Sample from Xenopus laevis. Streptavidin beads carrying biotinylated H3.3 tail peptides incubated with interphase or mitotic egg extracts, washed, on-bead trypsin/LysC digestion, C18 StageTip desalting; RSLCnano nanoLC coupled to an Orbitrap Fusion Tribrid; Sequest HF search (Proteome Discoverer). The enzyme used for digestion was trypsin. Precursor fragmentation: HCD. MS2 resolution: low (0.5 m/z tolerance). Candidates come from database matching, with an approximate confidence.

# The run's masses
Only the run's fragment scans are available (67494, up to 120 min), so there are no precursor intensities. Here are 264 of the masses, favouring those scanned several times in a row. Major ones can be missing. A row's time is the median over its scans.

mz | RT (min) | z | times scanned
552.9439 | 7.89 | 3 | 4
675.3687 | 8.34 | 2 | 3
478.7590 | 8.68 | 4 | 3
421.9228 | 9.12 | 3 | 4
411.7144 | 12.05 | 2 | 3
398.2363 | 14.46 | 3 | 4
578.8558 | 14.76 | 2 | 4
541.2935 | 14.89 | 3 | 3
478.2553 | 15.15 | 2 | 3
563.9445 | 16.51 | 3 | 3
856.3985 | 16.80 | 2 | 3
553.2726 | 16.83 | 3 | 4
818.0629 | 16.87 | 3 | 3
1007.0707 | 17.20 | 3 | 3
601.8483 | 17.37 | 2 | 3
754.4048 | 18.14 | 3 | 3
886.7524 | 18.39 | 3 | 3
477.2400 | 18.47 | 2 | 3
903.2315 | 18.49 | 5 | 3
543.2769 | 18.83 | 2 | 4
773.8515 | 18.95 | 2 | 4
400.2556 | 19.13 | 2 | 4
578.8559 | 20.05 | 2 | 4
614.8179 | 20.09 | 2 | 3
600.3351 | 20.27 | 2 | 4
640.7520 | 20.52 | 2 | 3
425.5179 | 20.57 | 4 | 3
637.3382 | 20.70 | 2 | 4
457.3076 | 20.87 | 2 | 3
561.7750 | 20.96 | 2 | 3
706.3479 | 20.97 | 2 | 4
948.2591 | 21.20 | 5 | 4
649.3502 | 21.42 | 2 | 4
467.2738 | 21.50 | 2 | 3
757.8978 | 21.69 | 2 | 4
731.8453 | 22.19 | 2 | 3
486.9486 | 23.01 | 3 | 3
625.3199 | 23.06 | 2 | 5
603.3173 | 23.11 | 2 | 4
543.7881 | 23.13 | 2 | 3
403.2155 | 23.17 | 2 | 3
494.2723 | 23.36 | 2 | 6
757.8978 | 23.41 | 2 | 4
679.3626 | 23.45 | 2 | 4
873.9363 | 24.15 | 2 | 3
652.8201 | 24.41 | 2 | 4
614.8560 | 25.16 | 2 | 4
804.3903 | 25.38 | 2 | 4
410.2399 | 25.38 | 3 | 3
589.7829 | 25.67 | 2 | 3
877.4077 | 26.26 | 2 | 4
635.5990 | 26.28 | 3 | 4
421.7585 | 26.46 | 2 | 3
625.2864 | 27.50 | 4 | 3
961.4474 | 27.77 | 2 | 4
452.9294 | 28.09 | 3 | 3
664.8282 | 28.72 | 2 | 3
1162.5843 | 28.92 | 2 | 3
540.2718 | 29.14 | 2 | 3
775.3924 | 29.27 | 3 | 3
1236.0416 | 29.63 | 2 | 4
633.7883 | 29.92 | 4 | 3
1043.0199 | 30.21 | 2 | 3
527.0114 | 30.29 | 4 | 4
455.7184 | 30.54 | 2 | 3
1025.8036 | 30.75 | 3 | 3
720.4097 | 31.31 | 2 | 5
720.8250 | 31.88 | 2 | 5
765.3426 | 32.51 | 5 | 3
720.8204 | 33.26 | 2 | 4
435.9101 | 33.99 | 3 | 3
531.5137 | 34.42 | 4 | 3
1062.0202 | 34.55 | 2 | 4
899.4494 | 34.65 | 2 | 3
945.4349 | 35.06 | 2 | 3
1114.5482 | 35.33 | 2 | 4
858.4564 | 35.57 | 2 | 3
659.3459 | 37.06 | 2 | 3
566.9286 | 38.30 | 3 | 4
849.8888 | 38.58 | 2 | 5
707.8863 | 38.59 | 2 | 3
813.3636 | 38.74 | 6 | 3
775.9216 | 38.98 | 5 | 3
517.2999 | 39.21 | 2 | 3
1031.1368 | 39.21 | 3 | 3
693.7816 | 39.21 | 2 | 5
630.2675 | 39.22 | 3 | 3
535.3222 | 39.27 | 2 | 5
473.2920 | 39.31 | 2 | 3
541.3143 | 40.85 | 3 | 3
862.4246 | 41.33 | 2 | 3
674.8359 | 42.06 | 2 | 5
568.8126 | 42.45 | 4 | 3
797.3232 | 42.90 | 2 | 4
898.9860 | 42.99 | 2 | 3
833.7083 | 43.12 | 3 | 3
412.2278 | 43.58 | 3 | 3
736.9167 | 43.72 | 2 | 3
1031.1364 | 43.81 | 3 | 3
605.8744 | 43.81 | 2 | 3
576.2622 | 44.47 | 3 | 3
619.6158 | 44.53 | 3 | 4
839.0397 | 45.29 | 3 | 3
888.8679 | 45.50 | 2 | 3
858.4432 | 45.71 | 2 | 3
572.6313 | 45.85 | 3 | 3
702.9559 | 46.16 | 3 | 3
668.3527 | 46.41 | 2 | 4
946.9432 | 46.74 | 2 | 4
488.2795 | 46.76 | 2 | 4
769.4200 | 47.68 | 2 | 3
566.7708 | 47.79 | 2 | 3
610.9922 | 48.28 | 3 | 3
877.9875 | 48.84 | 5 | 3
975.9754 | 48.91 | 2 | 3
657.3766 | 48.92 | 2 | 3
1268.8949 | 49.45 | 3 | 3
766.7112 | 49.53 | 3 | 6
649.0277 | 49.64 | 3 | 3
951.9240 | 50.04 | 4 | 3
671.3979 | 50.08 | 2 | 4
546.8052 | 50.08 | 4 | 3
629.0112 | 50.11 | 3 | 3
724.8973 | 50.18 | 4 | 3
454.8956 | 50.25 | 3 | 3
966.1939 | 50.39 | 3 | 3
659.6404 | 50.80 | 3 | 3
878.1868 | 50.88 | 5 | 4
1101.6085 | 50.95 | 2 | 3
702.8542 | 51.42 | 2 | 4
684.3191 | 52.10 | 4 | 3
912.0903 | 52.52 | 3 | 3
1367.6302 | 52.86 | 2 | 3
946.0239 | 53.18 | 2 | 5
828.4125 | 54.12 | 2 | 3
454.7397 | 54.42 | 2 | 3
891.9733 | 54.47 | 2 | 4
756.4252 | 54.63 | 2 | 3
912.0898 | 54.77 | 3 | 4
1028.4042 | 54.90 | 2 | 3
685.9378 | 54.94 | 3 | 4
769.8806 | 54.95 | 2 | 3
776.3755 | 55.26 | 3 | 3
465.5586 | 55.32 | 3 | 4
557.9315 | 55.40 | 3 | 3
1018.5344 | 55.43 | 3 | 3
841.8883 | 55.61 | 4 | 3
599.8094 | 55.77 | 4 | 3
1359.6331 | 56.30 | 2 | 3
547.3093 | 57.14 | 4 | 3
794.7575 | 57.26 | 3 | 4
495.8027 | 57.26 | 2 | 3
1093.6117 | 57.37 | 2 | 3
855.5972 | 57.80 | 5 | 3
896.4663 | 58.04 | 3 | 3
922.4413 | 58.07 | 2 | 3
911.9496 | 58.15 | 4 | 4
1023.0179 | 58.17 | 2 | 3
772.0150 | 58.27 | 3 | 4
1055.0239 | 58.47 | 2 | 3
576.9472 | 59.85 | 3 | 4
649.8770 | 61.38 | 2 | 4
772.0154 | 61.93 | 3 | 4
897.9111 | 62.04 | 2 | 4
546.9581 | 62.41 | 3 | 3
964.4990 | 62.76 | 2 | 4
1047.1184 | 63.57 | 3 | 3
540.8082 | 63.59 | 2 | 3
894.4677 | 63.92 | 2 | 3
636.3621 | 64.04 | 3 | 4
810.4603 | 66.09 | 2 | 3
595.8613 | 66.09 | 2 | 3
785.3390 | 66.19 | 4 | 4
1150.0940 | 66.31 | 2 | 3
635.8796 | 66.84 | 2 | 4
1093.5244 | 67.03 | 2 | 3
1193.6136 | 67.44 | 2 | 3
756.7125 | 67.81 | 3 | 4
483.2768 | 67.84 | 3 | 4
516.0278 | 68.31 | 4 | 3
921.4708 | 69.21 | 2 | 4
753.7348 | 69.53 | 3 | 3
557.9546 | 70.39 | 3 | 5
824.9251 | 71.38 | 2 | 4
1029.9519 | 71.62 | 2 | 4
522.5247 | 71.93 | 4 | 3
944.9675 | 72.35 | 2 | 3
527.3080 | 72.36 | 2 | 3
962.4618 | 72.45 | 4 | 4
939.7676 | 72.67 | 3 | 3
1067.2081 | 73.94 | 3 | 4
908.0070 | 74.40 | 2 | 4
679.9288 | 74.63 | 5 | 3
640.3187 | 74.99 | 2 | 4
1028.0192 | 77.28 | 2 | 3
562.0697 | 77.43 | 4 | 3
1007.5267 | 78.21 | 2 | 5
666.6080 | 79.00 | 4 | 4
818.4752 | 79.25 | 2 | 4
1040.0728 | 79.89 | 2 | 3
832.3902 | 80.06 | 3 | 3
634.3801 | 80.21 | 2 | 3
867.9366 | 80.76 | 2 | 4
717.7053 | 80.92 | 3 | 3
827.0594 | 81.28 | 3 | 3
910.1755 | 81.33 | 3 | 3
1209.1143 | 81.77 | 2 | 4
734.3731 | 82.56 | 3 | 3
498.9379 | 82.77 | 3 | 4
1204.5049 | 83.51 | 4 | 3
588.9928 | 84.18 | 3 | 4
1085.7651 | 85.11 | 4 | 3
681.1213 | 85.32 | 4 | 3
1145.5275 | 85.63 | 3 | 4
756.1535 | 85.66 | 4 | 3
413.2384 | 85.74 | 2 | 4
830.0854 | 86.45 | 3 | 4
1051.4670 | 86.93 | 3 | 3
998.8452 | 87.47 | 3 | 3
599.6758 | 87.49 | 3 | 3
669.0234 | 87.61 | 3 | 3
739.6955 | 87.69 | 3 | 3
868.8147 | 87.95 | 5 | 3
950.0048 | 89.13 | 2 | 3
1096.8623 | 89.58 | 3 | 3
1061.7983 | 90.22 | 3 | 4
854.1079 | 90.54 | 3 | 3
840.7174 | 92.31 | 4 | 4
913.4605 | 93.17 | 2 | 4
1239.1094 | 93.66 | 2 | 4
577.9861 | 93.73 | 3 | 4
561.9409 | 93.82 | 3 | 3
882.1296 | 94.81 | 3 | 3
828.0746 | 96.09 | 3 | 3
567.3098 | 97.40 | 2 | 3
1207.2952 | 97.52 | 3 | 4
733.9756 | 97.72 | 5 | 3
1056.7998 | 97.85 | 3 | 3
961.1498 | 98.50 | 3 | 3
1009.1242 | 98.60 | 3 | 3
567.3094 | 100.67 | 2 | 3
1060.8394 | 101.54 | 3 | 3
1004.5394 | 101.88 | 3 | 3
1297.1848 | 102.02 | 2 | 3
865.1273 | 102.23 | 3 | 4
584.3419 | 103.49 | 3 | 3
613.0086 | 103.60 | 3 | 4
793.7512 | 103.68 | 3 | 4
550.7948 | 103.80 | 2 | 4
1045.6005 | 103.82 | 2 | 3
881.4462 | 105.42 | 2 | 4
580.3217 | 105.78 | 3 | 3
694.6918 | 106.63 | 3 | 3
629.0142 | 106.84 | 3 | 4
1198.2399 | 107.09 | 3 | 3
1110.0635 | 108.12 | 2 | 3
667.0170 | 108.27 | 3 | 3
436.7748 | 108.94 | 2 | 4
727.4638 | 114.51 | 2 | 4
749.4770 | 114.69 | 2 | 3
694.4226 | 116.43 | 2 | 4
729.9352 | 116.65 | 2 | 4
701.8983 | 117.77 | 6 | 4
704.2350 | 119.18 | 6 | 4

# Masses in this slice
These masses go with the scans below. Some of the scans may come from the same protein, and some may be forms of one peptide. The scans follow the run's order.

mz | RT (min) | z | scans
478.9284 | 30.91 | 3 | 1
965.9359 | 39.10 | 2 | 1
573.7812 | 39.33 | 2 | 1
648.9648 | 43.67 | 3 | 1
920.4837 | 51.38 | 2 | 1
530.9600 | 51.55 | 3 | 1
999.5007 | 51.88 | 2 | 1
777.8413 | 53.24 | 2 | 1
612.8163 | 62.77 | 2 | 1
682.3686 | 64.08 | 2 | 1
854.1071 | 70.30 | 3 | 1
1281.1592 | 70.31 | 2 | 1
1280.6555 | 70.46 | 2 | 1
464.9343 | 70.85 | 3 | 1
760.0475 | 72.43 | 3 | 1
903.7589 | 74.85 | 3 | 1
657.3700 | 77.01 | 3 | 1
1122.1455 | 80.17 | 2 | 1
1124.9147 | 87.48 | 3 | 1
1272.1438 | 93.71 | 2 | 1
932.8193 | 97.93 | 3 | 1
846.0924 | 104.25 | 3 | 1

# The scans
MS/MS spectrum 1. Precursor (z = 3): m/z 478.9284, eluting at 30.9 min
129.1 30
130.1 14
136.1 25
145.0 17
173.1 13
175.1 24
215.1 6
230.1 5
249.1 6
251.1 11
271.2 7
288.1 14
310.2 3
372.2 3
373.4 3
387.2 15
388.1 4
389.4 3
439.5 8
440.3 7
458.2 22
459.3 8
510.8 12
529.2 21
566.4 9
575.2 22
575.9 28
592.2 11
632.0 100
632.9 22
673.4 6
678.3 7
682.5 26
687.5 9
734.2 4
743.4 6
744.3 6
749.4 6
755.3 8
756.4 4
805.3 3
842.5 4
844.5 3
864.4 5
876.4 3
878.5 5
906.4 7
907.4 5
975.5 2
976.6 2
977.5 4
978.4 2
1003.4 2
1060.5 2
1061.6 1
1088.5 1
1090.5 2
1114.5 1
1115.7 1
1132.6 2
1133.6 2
Assigned peaks: Imm-Y at 136.1; a2 at 145.0; b2 at 173.1; y1 at 175.1; y2 at 288.1; b7++ at 372.2; y3 at 387.2; y3 13C at 388.1; y4 at 458.2; y4 13C at 459.3; y9++ at 510.8; y5 at 529.2; y10-H2O++ at 566.4; y10++ at 575.2; y11++ at 632.0; y12-H2O++ at 673.4; y12++ at 682.5; b7 at 743.4; y7 at 749.4; y8 at 864.4; b8 at 906.4; b8 13C at 907.4; b9 at 977.5; b9 13C at 978.4
Best candidate: ATIERDGYAAVLR
Est. probability: 0.99

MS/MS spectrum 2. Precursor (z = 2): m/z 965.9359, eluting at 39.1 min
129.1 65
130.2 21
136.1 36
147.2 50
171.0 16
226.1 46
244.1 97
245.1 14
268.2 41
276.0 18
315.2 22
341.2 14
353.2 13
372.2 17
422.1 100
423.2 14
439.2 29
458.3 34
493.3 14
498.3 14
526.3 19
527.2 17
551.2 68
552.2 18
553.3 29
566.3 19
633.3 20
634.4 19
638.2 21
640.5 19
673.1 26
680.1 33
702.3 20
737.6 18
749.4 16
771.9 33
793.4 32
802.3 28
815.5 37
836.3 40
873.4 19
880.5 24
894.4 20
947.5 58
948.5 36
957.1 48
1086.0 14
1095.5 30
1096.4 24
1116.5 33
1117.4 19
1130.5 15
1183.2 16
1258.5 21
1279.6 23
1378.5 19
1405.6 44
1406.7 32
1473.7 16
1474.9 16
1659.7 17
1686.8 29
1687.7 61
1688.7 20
Assigned peaks: y1-H2O at 129.1; Imm-Y at 136.1; y1 at 147.2; b2 at 171.0; y2 at 276.0; b4-NH3 at 372.2; y3 at 439.2; a5 at 498.3; b5 at 526.3; y4 at 553.3; b11++ at 640.5; y12++ at 771.9; b7 at 802.3; y6 or y13++ at 815.5; b8 at 873.4; parent-H2O++ at 957.1; b10 at 1116.5; b10 13C at 1117.4; y10 at 1258.5; b11 at 1279.6; b12 at 1378.5; y11 at 1405.6; y11 13C at 1406.7
Best candidate: VAMSHFEANEYVNYEK
Est. probability: 0.99

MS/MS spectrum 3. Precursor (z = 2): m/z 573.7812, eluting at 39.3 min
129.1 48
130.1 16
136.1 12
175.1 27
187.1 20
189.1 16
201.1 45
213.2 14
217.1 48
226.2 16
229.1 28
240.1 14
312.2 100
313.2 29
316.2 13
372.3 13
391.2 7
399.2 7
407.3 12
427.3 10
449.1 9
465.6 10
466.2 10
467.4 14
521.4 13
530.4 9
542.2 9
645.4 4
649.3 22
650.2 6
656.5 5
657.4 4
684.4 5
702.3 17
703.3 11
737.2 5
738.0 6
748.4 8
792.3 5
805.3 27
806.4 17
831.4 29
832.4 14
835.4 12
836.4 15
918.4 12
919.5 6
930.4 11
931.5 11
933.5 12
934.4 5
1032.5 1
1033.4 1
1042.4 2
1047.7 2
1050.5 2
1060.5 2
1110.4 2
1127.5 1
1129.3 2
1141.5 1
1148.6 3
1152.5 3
Assigned peaks: -
Best candidate: none found

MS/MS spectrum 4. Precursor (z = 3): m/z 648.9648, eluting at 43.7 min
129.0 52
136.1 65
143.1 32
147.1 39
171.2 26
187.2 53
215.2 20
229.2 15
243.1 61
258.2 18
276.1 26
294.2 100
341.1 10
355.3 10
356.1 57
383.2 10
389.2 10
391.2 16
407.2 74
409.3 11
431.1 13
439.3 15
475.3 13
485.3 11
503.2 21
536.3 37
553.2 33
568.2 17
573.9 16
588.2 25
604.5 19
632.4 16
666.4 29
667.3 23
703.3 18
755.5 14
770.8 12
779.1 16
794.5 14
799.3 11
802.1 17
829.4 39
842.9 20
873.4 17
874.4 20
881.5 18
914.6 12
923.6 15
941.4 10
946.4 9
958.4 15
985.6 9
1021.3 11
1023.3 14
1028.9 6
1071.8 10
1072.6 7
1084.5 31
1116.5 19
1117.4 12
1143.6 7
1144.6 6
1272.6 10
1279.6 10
Assigned peaks: y1-H2O at 129.0; Imm-Y at 136.1; a2 at 143.1; y1 at 147.1; b2 at 171.2; y2-H2O at 258.2; y2 at 276.1; b4 at 389.2; y3 at 439.3; b9-H2O++ at 485.3; y4 at 553.2; y5 at 666.4; y12++ at 779.1; y6 at 829.4; b8 at 873.4; y15++ at 923.6; y7-NH3 at 941.4; y7 at 958.4; b10 at 1116.5; b10 13C at 1117.4; y9 at 1143.6; y9 13C at 1144.6; y10 at 1272.6; b11 at 1279.6
Best candidate: VAMSHFEANEYINYEK
Est. probability: 0.99

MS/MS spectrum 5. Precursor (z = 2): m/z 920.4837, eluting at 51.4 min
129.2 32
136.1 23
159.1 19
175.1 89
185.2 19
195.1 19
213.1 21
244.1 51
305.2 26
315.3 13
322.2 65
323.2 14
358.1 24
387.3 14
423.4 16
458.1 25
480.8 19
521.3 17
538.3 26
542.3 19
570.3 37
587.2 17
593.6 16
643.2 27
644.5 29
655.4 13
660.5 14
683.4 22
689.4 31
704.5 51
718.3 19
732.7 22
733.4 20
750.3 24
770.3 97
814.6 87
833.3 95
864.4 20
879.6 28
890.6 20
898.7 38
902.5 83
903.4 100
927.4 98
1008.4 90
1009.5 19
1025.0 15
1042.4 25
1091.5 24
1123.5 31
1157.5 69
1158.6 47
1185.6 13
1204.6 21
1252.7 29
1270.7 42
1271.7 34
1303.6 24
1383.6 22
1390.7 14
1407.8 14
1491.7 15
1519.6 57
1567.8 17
Assigned peaks: Imm-Y at 136.1; y1 at 175.1; a2 at 185.2; b2-H2O at 195.1; b2 at 213.1; y3 at 387.3; a5 at 542.3; b5 at 570.3; y5 at 644.5; a6 at 655.4; b6 at 683.4; y12++ at 704.5; y14++ at 814.6; b15++ at 833.3; y8 at 927.4; y9 at 1042.4; b10-H2O at 1091.5; y10 at 1157.5; y10 13C at 1158.6; y11-H2O at 1252.7; y11 at 1270.7; y11 13C at 1271.7; y12-NH3 at 1390.7; y12 at 1407.8
Best candidate: IVYGHIDDPVSQEIVR
Est. probability: 0.99

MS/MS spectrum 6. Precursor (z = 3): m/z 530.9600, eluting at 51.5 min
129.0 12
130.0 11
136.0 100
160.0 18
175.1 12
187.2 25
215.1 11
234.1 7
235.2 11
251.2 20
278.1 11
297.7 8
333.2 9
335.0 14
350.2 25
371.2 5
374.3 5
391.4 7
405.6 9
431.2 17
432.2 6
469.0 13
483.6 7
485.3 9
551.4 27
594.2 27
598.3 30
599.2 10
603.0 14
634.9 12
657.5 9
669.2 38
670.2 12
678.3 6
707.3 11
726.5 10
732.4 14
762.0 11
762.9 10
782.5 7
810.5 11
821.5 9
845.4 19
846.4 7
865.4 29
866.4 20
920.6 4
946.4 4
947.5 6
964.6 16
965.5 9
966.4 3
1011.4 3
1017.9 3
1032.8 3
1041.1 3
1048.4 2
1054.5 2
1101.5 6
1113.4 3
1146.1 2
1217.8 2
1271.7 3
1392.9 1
Assigned peaks: y1-H2O at 129.0; Imm-Y at 136.0; b3 at 278.1; y5++ at 297.7; y3 at 374.3; y11+++ at 405.6; y4 at 431.2; y4 13C at 432.2; y10++ at 551.4; y5 at 594.2; y12++ or b13-H2O++ at 657.5; y6 at 707.3; y8 at 865.4; y9-H2O at 946.4; y9-NH3 at 947.5; y9 at 964.6; y9 13C at 965.5; y10 at 1101.5; b12 at 1217.8
Best candidate: GGYVLHVGTLYGNLK
Est. probability: 0.99

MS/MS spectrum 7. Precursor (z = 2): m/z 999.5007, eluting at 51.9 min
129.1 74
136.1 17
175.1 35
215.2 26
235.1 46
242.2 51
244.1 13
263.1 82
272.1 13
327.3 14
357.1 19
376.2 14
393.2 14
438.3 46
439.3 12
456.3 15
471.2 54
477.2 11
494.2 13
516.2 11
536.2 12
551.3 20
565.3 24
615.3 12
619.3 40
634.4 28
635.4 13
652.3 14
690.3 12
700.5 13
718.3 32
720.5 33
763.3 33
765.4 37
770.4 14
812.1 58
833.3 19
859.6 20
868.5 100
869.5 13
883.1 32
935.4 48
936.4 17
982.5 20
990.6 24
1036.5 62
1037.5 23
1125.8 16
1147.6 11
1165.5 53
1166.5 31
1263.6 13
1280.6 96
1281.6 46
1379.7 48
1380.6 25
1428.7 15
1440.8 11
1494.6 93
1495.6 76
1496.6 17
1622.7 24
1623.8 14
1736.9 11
Assigned peaks: y1 at 175.1; a2 at 235.1; b2 at 263.1; b3 at 376.2; y4-NH3 at 477.2; y4 at 494.2; y5 at 565.3; b5 at 619.3; y13++ at 690.3; b6-H2O at 700.5; b6 at 718.3; y7 at 765.4; y15++ at 812.1; b7 at 833.3; y16-H2O++ at 859.6; y16++ at 868.5; y9 at 935.4; y9 13C at 936.4; parent-H2O++ at 990.6; y10 at 1036.5; y10 13C at 1037.5; y11-H2O at 1147.6; y11 at 1165.5; y11 13C at 1166.5; y12-NH3 at 1263.6; y12 at 1280.6; y12 13C at 1281.6; y13 at 1379.7; y13 13C at 1380.6; y14 at 1494.6; y14 13C at 1495.6; y15 at 1622.7; y15 13C at 1623.8
Best candidate: YVLKDVDETGITVASCER
Est. probability: 0.99

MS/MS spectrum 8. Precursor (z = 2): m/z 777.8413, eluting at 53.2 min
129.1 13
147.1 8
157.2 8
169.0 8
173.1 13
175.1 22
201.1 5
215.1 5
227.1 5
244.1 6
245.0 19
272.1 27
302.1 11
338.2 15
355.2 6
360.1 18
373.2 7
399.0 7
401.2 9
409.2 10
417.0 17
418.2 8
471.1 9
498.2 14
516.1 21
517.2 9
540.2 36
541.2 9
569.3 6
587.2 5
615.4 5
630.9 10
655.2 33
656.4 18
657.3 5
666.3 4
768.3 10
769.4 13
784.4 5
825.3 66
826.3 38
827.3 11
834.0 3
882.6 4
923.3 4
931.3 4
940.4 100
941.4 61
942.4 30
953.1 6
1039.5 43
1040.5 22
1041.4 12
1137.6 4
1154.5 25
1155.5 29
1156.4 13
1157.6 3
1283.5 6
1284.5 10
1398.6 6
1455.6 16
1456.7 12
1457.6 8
Assigned peaks: a2 at 129.1; y1 at 175.1; a3 at 244.1; b3 at 272.1; y2 at 338.2; a4 at 373.2; b4 at 401.2; y3 at 409.2; b5-H2O at 498.2; b5 at 516.1; b5 13C at 517.2; y4 at 540.2; y4 13C at 541.2; a6 at 587.2; b6 at 615.4; y5 at 655.2; y5 13C at 656.4; y6 at 768.3; y7 at 825.3; y7 13C at 826.3; y8-NH3 at 923.3; y8 at 940.4; y8 13C at 941.4; y9 at 1039.5; y9 13C at 1040.5; y10-NH3 at 1137.6; y10 at 1154.5; y11 at 1283.5; y12 at 1398.6; y13 at 1455.6; y13 13C at 1456.7
Best candidate: VGDEDVDGIDMAYR
Est. probability: 0.99

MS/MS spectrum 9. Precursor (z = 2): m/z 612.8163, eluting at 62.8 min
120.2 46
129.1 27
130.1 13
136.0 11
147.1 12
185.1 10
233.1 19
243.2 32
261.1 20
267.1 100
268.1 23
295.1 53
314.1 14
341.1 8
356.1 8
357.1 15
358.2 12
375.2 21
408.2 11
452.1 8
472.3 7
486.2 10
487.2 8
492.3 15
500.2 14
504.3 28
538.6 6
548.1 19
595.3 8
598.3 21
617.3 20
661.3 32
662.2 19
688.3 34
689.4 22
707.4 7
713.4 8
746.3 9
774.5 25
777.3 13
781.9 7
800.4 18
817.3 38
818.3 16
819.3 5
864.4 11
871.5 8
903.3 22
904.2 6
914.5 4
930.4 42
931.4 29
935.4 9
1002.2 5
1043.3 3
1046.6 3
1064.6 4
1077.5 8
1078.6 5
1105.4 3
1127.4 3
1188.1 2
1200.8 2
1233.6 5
Assigned peaks: y1-H2O at 129.1; y1 at 147.1; y2-H2O at 243.2; y2 at 261.1; a2 at 267.1; b2 at 295.1; y3-H2O at 357.1; y3 at 375.2; b3 at 408.2; y4-H2O at 486.2; y4 at 504.3; y5 at 617.3; y6 at 688.3; y7-NH3 at 800.4; y7 at 817.3; y7 13C at 818.3; y8 at 930.4; y8 13C at 931.4; y9 at 1077.5
Best candidate: FFLEAIENNK
Est. probability: 0.99

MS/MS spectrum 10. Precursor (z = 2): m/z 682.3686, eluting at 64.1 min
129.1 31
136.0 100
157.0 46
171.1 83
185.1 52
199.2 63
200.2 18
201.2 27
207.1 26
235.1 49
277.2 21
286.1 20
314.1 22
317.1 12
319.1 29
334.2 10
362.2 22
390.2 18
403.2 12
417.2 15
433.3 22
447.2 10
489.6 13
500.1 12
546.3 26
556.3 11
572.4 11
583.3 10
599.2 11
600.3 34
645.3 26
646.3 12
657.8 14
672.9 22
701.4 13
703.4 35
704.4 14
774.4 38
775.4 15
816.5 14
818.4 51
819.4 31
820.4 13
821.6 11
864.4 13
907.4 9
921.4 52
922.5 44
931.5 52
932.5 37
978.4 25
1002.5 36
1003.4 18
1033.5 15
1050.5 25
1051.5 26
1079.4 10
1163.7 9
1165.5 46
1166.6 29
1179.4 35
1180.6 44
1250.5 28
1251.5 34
Assigned peaks: y1-H2O at 129.1; Imm-Y at 136.0; a2 at 171.1; b2 at 199.2; y3 at 319.1; a3 at 334.2; b3 at 362.2; y4 at 390.2; b4 at 433.3; b5 at 546.3; y11++ or y6-NH3 at 583.3; y6 at 600.3; y7 at 703.4; y7 13C at 704.4; y8 at 818.4; y8 13C at 819.4; y9 at 931.5; y9 13C at 932.5; y10 at 1002.5; y10 13C at 1003.4; y11 at 1165.5; y11 13C at 1166.6
Best candidate: VVYALDCPLATAK
Est. probability: 0.99

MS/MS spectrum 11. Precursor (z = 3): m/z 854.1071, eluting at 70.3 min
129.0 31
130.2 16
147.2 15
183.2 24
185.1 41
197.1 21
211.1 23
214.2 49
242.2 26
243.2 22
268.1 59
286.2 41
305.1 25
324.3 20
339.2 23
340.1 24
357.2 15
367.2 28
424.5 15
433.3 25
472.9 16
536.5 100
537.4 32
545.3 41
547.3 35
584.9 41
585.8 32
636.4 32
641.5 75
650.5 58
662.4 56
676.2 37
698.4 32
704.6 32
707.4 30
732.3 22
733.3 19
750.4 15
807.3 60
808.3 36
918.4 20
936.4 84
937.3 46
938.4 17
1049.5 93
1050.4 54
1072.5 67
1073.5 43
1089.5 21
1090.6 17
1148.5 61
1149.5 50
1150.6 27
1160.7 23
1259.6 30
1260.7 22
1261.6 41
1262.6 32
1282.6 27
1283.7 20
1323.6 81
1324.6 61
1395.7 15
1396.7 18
Assigned peaks: y1-H2O at 129.0; y1 at 147.2; a2 at 214.2; b2 at 242.2; y3 at 305.1; b7++ at 424.5; y5 at 433.3; b9++ at 545.3; y6 at 547.3; b11++ at 650.5; y7 at 676.2; b12++ at 707.4; b6-H2O at 732.3; b6 at 750.4; y8 at 807.3; y8 13C at 808.3; y9-H2O at 918.4; y9 at 936.4; y9 13C at 937.3; y10 at 1049.5; y10 13C at 1050.4; b9 at 1089.5; b9 13C at 1090.6; y11 at 1148.5; y11 13C at 1149.5; y12 at 1261.6; y12 13C at 1262.6; b11-NH3 at 1282.6; b11-NH3 13C at 1283.7
Best candidate: QLIEEHPNQPLLVLEMENGASAK
Est. probability: 0.99

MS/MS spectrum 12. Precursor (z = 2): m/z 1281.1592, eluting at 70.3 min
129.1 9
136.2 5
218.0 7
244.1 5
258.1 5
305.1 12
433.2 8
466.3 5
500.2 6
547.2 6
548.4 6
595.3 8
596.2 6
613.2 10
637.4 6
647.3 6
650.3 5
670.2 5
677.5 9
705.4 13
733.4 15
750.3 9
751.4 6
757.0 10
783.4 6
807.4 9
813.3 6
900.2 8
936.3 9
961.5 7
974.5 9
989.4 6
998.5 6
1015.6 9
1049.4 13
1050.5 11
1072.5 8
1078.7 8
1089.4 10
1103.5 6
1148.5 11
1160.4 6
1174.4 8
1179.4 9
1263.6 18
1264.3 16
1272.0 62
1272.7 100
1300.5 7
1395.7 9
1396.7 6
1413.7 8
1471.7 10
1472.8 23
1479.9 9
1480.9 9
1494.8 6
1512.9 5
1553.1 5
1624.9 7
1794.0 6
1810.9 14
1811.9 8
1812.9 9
Assigned peaks: y1-H2O at 129.1; y2 at 218.0; y3 at 305.1; y5 at 433.2; b4-H2O at 466.3; y6 at 547.2; b5-H2O at 595.3; b5 at 613.2; b11++ at 650.3; b6-NH3 at 733.4; b6 at 750.3; y8 at 807.4; y9 at 936.3; b8 at 961.5; y18++ at 974.5; y10 at 1049.4; y10 13C at 1050.5; b9-NH3 at 1072.5; b9 at 1089.4; y20++ at 1103.5; y11 at 1148.5; parent-H2O++ at 1272.0; b12-NH3 at 1395.7; b12-NH3 13C at 1396.7; y14 at 1471.7; b13-NH3 at 1494.8; b14 at 1624.9; y17-NH3 at 1794.0; y17 at 1810.9; y17 13C at 1811.9
Best candidate: QLIEEHPNQPLLVLEMENGASAK via the M+1 peak
Est. probability: 0.99

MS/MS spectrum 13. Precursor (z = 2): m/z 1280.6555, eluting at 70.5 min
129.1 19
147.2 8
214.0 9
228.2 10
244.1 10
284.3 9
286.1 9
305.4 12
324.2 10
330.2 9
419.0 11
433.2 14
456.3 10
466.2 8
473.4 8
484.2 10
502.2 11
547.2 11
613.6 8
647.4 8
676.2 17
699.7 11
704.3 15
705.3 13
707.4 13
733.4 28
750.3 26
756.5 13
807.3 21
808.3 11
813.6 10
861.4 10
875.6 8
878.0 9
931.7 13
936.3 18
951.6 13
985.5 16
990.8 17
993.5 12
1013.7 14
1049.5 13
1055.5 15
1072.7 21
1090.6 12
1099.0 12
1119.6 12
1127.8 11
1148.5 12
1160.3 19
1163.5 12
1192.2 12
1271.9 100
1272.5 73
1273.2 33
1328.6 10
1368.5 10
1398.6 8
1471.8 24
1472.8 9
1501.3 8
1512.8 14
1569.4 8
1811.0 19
The same neutral mass as scan 11, at another charge and at about the same time. Recurring here: that scan's y3, y5, y6, y7, y8, y9, y10 and y11.
Assigned peaks: y1-H2O at 129.1; y1 at 147.2; a2 at 214.0; y3 at 305.4; y5 at 433.2; a4 at 456.3; b4-H2O at 466.2; b4 at 484.2; y6 at 547.2; b5 at 613.6; y7 at 676.2; b6-NH3 at 733.4; b6 at 750.3; b13++ at 756.5; y8 at 807.3; y8 13C at 808.3; y9 at 936.3; y10 at 1049.5; y11 at 1148.5; y21++ at 1160.3; parent-H2O++ at 1271.9; parent-NH3++ at 1272.5; y14 at 1471.8; y14 13C at 1472.8; y17 at 1811.0
Best candidate: QLIEEHPNQPLLVLEMENGASAK
Est. probability: 0.99

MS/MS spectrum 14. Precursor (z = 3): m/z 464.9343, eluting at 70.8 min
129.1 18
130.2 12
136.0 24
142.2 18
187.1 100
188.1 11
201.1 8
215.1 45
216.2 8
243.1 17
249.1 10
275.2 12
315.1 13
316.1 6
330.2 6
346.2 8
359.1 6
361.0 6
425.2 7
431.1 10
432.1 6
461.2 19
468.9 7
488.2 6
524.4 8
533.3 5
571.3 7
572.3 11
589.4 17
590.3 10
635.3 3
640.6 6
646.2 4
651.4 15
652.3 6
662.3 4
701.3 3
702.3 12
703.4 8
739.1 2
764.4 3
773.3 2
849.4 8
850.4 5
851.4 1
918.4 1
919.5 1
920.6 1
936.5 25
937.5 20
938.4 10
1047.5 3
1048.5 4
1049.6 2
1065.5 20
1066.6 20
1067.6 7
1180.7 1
Assigned peaks: y1-H2O or y2-H2O++ at 129.1; a2 at 187.1; b2 at 215.1; y2 at 275.2; b6++ at 346.2; y6++ at 425.2; y3 at 461.2; y7++ at 468.9; y8-H2O++ at 524.4; y8++ at 533.3; y4-H2O at 571.3; y4-NH3 at 572.3; y4 at 589.4; y5 at 702.3; y6 at 849.4; y6 13C at 850.4; y7 at 936.5; y8-H2O at 1047.5; y8-NH3 at 1048.5; y8-NH3 13C at 1049.6; y8 at 1065.5
Best candidate: ITLESFLQWKK
Est. probability: 0.99

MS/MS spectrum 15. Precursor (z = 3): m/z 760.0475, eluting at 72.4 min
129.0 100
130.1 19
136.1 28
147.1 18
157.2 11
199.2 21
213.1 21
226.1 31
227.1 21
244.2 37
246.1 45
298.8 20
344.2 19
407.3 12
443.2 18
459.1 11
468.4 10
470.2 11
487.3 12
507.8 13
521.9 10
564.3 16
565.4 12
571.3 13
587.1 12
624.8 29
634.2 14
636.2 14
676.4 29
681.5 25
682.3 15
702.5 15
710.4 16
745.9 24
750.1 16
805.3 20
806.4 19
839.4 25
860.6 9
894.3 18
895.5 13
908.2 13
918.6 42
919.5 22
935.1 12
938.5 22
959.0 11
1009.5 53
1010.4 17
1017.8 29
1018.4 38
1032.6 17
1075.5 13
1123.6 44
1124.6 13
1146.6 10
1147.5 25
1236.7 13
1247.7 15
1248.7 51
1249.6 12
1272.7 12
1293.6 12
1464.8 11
Assigned peaks: y1-H2O at 129.0; y1 at 147.1; b2-H2O at 226.1; b2 at 244.2; y3 at 407.3; b9++ at 521.9; b5 at 587.1; y5 at 636.2; y7 at 894.3; y8 at 1009.5; y8 13C at 1010.4; y17++ at 1018.4; y18++ at 1075.5; y9 at 1123.6; y9 13C at 1124.6; y10 at 1236.7; y12 at 1464.8
Best candidate: KDPDMVKDIINDEETQFLK
Est. probability: 0.99

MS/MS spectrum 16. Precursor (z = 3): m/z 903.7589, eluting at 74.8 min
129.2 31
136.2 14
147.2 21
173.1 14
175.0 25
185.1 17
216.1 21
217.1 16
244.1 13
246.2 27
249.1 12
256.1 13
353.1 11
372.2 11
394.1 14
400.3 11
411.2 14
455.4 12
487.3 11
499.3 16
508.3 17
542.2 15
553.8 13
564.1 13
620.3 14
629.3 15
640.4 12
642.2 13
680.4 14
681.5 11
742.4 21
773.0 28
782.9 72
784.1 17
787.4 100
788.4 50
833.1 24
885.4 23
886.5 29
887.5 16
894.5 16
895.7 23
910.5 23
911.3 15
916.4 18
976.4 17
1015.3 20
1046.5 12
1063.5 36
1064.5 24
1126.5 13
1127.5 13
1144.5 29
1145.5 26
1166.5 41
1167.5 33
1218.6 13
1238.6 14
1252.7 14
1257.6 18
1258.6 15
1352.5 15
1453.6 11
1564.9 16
Assigned peaks: y1-H2O at 129.2; Imm-Y at 136.2; y1 at 147.2; y2 at 246.2; b3 at 372.2; y7++ at 394.1; y4-H2O at 487.3; b9++ at 508.3; b5 at 629.3; b6 at 742.4; y14++ at 782.9; y7 at 787.4; y7 13C at 788.4; b8-H2O at 910.5; y8 at 916.4; y9-NH3 or b19++ at 1046.5; y9 at 1063.5; y9 13C at 1064.5; b10-H2O at 1126.5; b10 at 1144.5; b10 13C at 1145.5; y10 at 1166.5; y10 13C at 1167.5; b11 at 1257.6; b11 13C at 1258.6
Best candidate: AYHEQLSVSEITNACFEPANQMVK
Est. probability: 0.99

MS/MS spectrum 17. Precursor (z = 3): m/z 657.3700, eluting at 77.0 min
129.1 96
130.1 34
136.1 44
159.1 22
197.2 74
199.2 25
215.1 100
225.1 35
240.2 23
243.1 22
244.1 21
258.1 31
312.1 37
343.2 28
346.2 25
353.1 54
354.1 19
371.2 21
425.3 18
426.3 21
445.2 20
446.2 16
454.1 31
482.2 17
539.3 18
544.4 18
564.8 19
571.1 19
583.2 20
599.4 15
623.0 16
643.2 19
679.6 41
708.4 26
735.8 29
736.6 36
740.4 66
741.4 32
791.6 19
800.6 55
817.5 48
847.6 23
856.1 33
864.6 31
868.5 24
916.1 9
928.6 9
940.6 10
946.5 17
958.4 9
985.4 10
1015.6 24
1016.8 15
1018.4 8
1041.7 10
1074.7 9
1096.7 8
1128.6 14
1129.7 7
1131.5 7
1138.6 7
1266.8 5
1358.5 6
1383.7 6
Assigned peaks: y1-H2O at 129.1; a2 at 215.1; b2-H2O at 225.1; b2 at 243.1; a3 at 343.2; y3 at 346.2; b3-H2O at 353.1; b3 at 371.2; y4 at 445.2; b4-H2O at 482.2; y5 at 544.4; y10++ at 564.8; y6 at 643.2; y12++ at 679.6; y13++ at 735.8; y7 at 740.4; y7 13C at 741.4; y14-H2O++ at 791.6; y14++ at 800.6; y15++ at 864.6; y8 at 868.5; y9 at 1015.6; y9 13C at 1016.8; y10 at 1128.6; y10 13C at 1129.7
Best candidate: ELQELNDLFKPVVVAQK
Est. probability: 0.99

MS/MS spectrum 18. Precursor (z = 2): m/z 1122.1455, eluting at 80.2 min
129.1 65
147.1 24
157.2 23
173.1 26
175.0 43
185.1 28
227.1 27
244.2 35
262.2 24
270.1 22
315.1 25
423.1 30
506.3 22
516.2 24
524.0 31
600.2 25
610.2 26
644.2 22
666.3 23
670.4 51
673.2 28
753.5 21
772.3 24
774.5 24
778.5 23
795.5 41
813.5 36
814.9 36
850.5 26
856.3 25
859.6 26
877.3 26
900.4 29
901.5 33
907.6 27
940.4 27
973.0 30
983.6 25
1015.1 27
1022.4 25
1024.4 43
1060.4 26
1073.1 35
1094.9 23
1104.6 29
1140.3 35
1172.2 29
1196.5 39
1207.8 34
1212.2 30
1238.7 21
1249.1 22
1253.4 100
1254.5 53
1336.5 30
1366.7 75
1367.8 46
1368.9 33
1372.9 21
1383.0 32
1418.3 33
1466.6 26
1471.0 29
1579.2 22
Assigned peaks: -
Best candidate: no reliable match

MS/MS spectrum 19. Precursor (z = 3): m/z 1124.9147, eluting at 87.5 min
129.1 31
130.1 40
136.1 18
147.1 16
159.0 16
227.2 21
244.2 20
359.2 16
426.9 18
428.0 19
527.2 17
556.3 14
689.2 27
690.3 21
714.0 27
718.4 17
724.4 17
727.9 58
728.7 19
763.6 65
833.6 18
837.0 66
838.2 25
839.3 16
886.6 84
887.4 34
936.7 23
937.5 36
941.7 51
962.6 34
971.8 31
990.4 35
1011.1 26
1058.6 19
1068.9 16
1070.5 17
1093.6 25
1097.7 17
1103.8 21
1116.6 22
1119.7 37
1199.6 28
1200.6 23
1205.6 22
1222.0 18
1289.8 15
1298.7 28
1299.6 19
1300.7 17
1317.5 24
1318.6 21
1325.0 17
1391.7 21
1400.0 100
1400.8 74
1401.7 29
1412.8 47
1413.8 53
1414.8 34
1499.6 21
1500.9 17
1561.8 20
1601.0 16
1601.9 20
Assigned peaks: y1-H2O at 129.1; y1 at 147.1; b2-H2O at 244.2; y7 at 689.2; b13++ at 727.9; b14++ at 763.6; b15++ at 837.0; b16++ at 886.6; b9 at 990.4; b20++ at 1093.6; b22++ or b11-NH3 at 1199.6; y13-NH3 at 1298.7; y13-NH3 13C at 1299.6; b12 at 1317.5; b12 13C at 1318.6; y14 at 1412.8; y15 at 1499.6; y16 at 1601.0; y16 13C at 1601.9
Best candidate: NFTGRNDANPETHAFVTSPEIVTALSIAGTLK via the M+1 peak
Est. probability: 0.90

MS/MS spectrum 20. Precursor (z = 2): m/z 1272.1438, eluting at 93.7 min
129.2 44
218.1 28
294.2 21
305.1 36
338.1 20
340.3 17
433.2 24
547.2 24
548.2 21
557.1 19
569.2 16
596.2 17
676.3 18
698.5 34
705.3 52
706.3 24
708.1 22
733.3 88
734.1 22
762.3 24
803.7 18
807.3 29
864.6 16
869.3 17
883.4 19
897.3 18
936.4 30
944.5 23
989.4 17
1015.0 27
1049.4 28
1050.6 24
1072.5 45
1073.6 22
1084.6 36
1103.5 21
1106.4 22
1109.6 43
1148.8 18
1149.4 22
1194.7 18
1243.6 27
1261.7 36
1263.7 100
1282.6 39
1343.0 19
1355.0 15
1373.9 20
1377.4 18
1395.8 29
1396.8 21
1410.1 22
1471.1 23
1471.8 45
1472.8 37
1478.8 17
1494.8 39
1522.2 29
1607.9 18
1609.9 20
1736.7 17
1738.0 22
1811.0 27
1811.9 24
Relative to scan 13, the neutral mass is about 17.02 Da lighter. Shared peaks include scan 13's y5, y6, y7, y8, y9, y10, y14 and y17. Shifted by that mass: scan 13's b5 to 596.2, b6 to 733.3.
Assigned peaks: y1-H2O at 129.2; y2 at 218.1; y3 at 305.1; b3 at 338.1; y5 at 433.2; y6 at 547.2; b5 at 596.2; y7 at 676.3; b12++ at 698.5; a6 at 705.3; b6 at 733.3; b6 13C at 734.1; y8 at 807.3; y9 at 936.4; b8 at 944.5; y10 at 1049.4; b9 at 1072.5; b9 13C at 1073.6; b19++ at 1084.6; y20++ at 1103.5; y12-H2O at 1243.6; y12 at 1261.7; b11 at 1282.6; b12 at 1395.8; b12 13C at 1396.8; y14 at 1471.8; y14 13C at 1472.8; b13 at 1494.8; b14 at 1607.9; y17 at 1811.0; y17 13C at 1811.9
Best candidate: [Gln->pyro-Glu]-QLIEEHPNQPLLVLEMENGASAK
Est. probability: 0.99

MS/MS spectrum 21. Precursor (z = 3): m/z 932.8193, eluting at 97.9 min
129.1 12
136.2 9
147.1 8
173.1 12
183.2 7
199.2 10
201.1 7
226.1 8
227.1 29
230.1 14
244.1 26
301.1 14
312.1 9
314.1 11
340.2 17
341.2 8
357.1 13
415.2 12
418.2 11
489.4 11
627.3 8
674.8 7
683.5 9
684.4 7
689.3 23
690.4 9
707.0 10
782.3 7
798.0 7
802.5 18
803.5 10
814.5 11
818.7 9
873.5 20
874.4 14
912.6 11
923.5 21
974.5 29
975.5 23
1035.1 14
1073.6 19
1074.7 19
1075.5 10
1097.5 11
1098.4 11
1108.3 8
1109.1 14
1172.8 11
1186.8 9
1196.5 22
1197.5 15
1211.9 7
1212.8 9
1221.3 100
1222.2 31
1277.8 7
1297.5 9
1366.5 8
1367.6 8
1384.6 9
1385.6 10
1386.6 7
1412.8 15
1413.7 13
Assigned peaks: y1-H2O at 129.1; y1 at 147.1; b2 at 230.1; b3 at 301.1; b4 at 415.2; y4 at 418.2; y5 at 489.4; y7 at 689.3; y7 13C at 690.4; y14++ at 707.0; y8 at 802.5; y8 13C at 803.5; y9 at 873.5; y9 13C at 874.4; y10 at 974.5; y10 13C at 975.5; y11 at 1073.6; b21++ at 1098.4; y12 at 1186.8; b11 at 1196.5; b11 13C at 1197.5; b12 at 1297.5; b13 at 1384.6; b13 13C at 1385.6; y14 at 1412.8; y14 13C at 1413.7
Best candidate: NDANPETHAFVTSPEIVTALSIAGTLK
Est. probability: 0.99

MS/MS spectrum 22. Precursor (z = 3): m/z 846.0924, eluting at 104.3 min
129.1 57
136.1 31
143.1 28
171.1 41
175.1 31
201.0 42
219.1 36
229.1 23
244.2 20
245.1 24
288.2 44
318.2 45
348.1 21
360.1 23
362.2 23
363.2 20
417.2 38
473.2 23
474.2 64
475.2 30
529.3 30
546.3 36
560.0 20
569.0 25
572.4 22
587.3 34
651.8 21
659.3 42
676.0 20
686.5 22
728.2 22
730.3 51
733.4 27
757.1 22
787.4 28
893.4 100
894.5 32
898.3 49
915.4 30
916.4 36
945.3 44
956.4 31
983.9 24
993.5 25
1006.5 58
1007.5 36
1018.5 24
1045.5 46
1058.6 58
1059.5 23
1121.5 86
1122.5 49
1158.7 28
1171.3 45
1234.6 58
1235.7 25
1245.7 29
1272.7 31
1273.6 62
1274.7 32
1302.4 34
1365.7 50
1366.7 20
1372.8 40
Assigned peaks: Imm-Y at 136.1; y1 at 175.1; b4++ at 201.0; a3 at 245.1; y2 at 288.2; y3 at 417.2; b10++ at 473.2; y4 at 546.3; b13++ at 651.8; y5 at 659.3; y6 at 730.3; b15-H2O++ at 757.1; y13-H2O++ at 787.4; y7 at 893.4; y7 13C at 894.5; b10 at 945.3; y8 at 1006.5; y8 13C at 1007.5; y9 at 1121.5; y9 13C at 1122.5; y10 at 1234.6; y10 13C at 1235.7; y11 at 1365.7; y11 13C at 1366.7
Best candidate: SQGKGAGDEDLLMLDIYAIEELR
Est. probability: 0.99

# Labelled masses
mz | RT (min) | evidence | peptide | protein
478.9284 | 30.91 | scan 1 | ATIERDGYAAVLR | aco2.L
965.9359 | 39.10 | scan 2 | VAMSHFEANEYVNYEK | aco2.L
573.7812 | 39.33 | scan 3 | no label | -
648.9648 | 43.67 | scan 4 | VAMSHFEANEYINYEK | a variant or close relative of aco2.L
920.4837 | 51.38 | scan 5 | IVYGHIDDPVSQEIVR | aco2.L
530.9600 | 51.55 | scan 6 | GGYVLHVGTLYGNLK | Alanine--tRNA ligase (B1WBD3)
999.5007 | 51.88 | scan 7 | YVLKDVDETGITVASCER | zc3h15
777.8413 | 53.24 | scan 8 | VGDEDVDGIDMAYR | Alanine--tRNA ligase (B1WBD3)
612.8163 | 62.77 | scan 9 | FFLEAIENNK | zc3h15
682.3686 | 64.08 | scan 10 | VVYALDCPLATAK | Alanine--tRNA ligase (B1WBD3)
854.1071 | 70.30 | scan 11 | QLIEEHPNQPLLVLEMENGASAK | Alanine--tRNA ligase (B1WBD3)
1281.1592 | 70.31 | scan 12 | QLIEEHPNQPLLVLEMENGASAK via the M+1 peak | Alanine--tRNA ligase (B1WBD3)
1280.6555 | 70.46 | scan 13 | QLIEEHPNQPLLVLEMENGASAK | Alanine--tRNA ligase (B1WBD3)
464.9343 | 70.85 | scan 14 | ITLESFLQWKK | zc3h15
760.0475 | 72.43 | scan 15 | KDPDMVKDIINDEETQFLK | Alanine--tRNA ligase (B1WBD3)
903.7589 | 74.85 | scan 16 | AYHEQLSVSEITNACFEPANQMVK | a variant or close relative of tuba
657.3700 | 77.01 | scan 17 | ELQELNDLFKPVVVAQK | zc3h15
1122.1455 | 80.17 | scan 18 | no label | -
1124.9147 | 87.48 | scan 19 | NFTGRNDANPETHAFVTSPEIVTALSIAGTLK via the M+1 peak | aco2.L
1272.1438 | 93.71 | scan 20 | [Gln->pyro-Glu]-QLIEEHPNQPLLVLEMENGASAK | Alanine--tRNA ligase (B1WBD3)
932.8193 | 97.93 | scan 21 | NDANPETHAFVTSPEIVTALSIAGTLK | aco2.L
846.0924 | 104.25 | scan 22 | SQGKGAGDEDLLMLDIYAIEELR | Alanine--tRNA ligase (B1WBD3)

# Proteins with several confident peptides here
- Scans 1, 2, 4, 5, 19 and 21: 6 peptides of Aconitate hydratase, mitochondrial (aco2.L, Q9PUG0) or of its close relatives.
- Scans 6, 8, 10, 11, 12, 13, 15, 20 and 22: 6 peptides of Alanine--tRNA ligase (LOC100158432, B1WBD3). These scans cover residues 283-296, 366-384, 452-474, 570-584, 665-677 and 847-869 of its 968 residues.
- Scans 7, 9, 14 and 17: 4 peptides of Zinc finger CCCH domain-containing protein 15 (zc3h15, Q6DD06). These scans cover residues 78-94, 183-192, 251-261 and 338-355 of its 426 residues.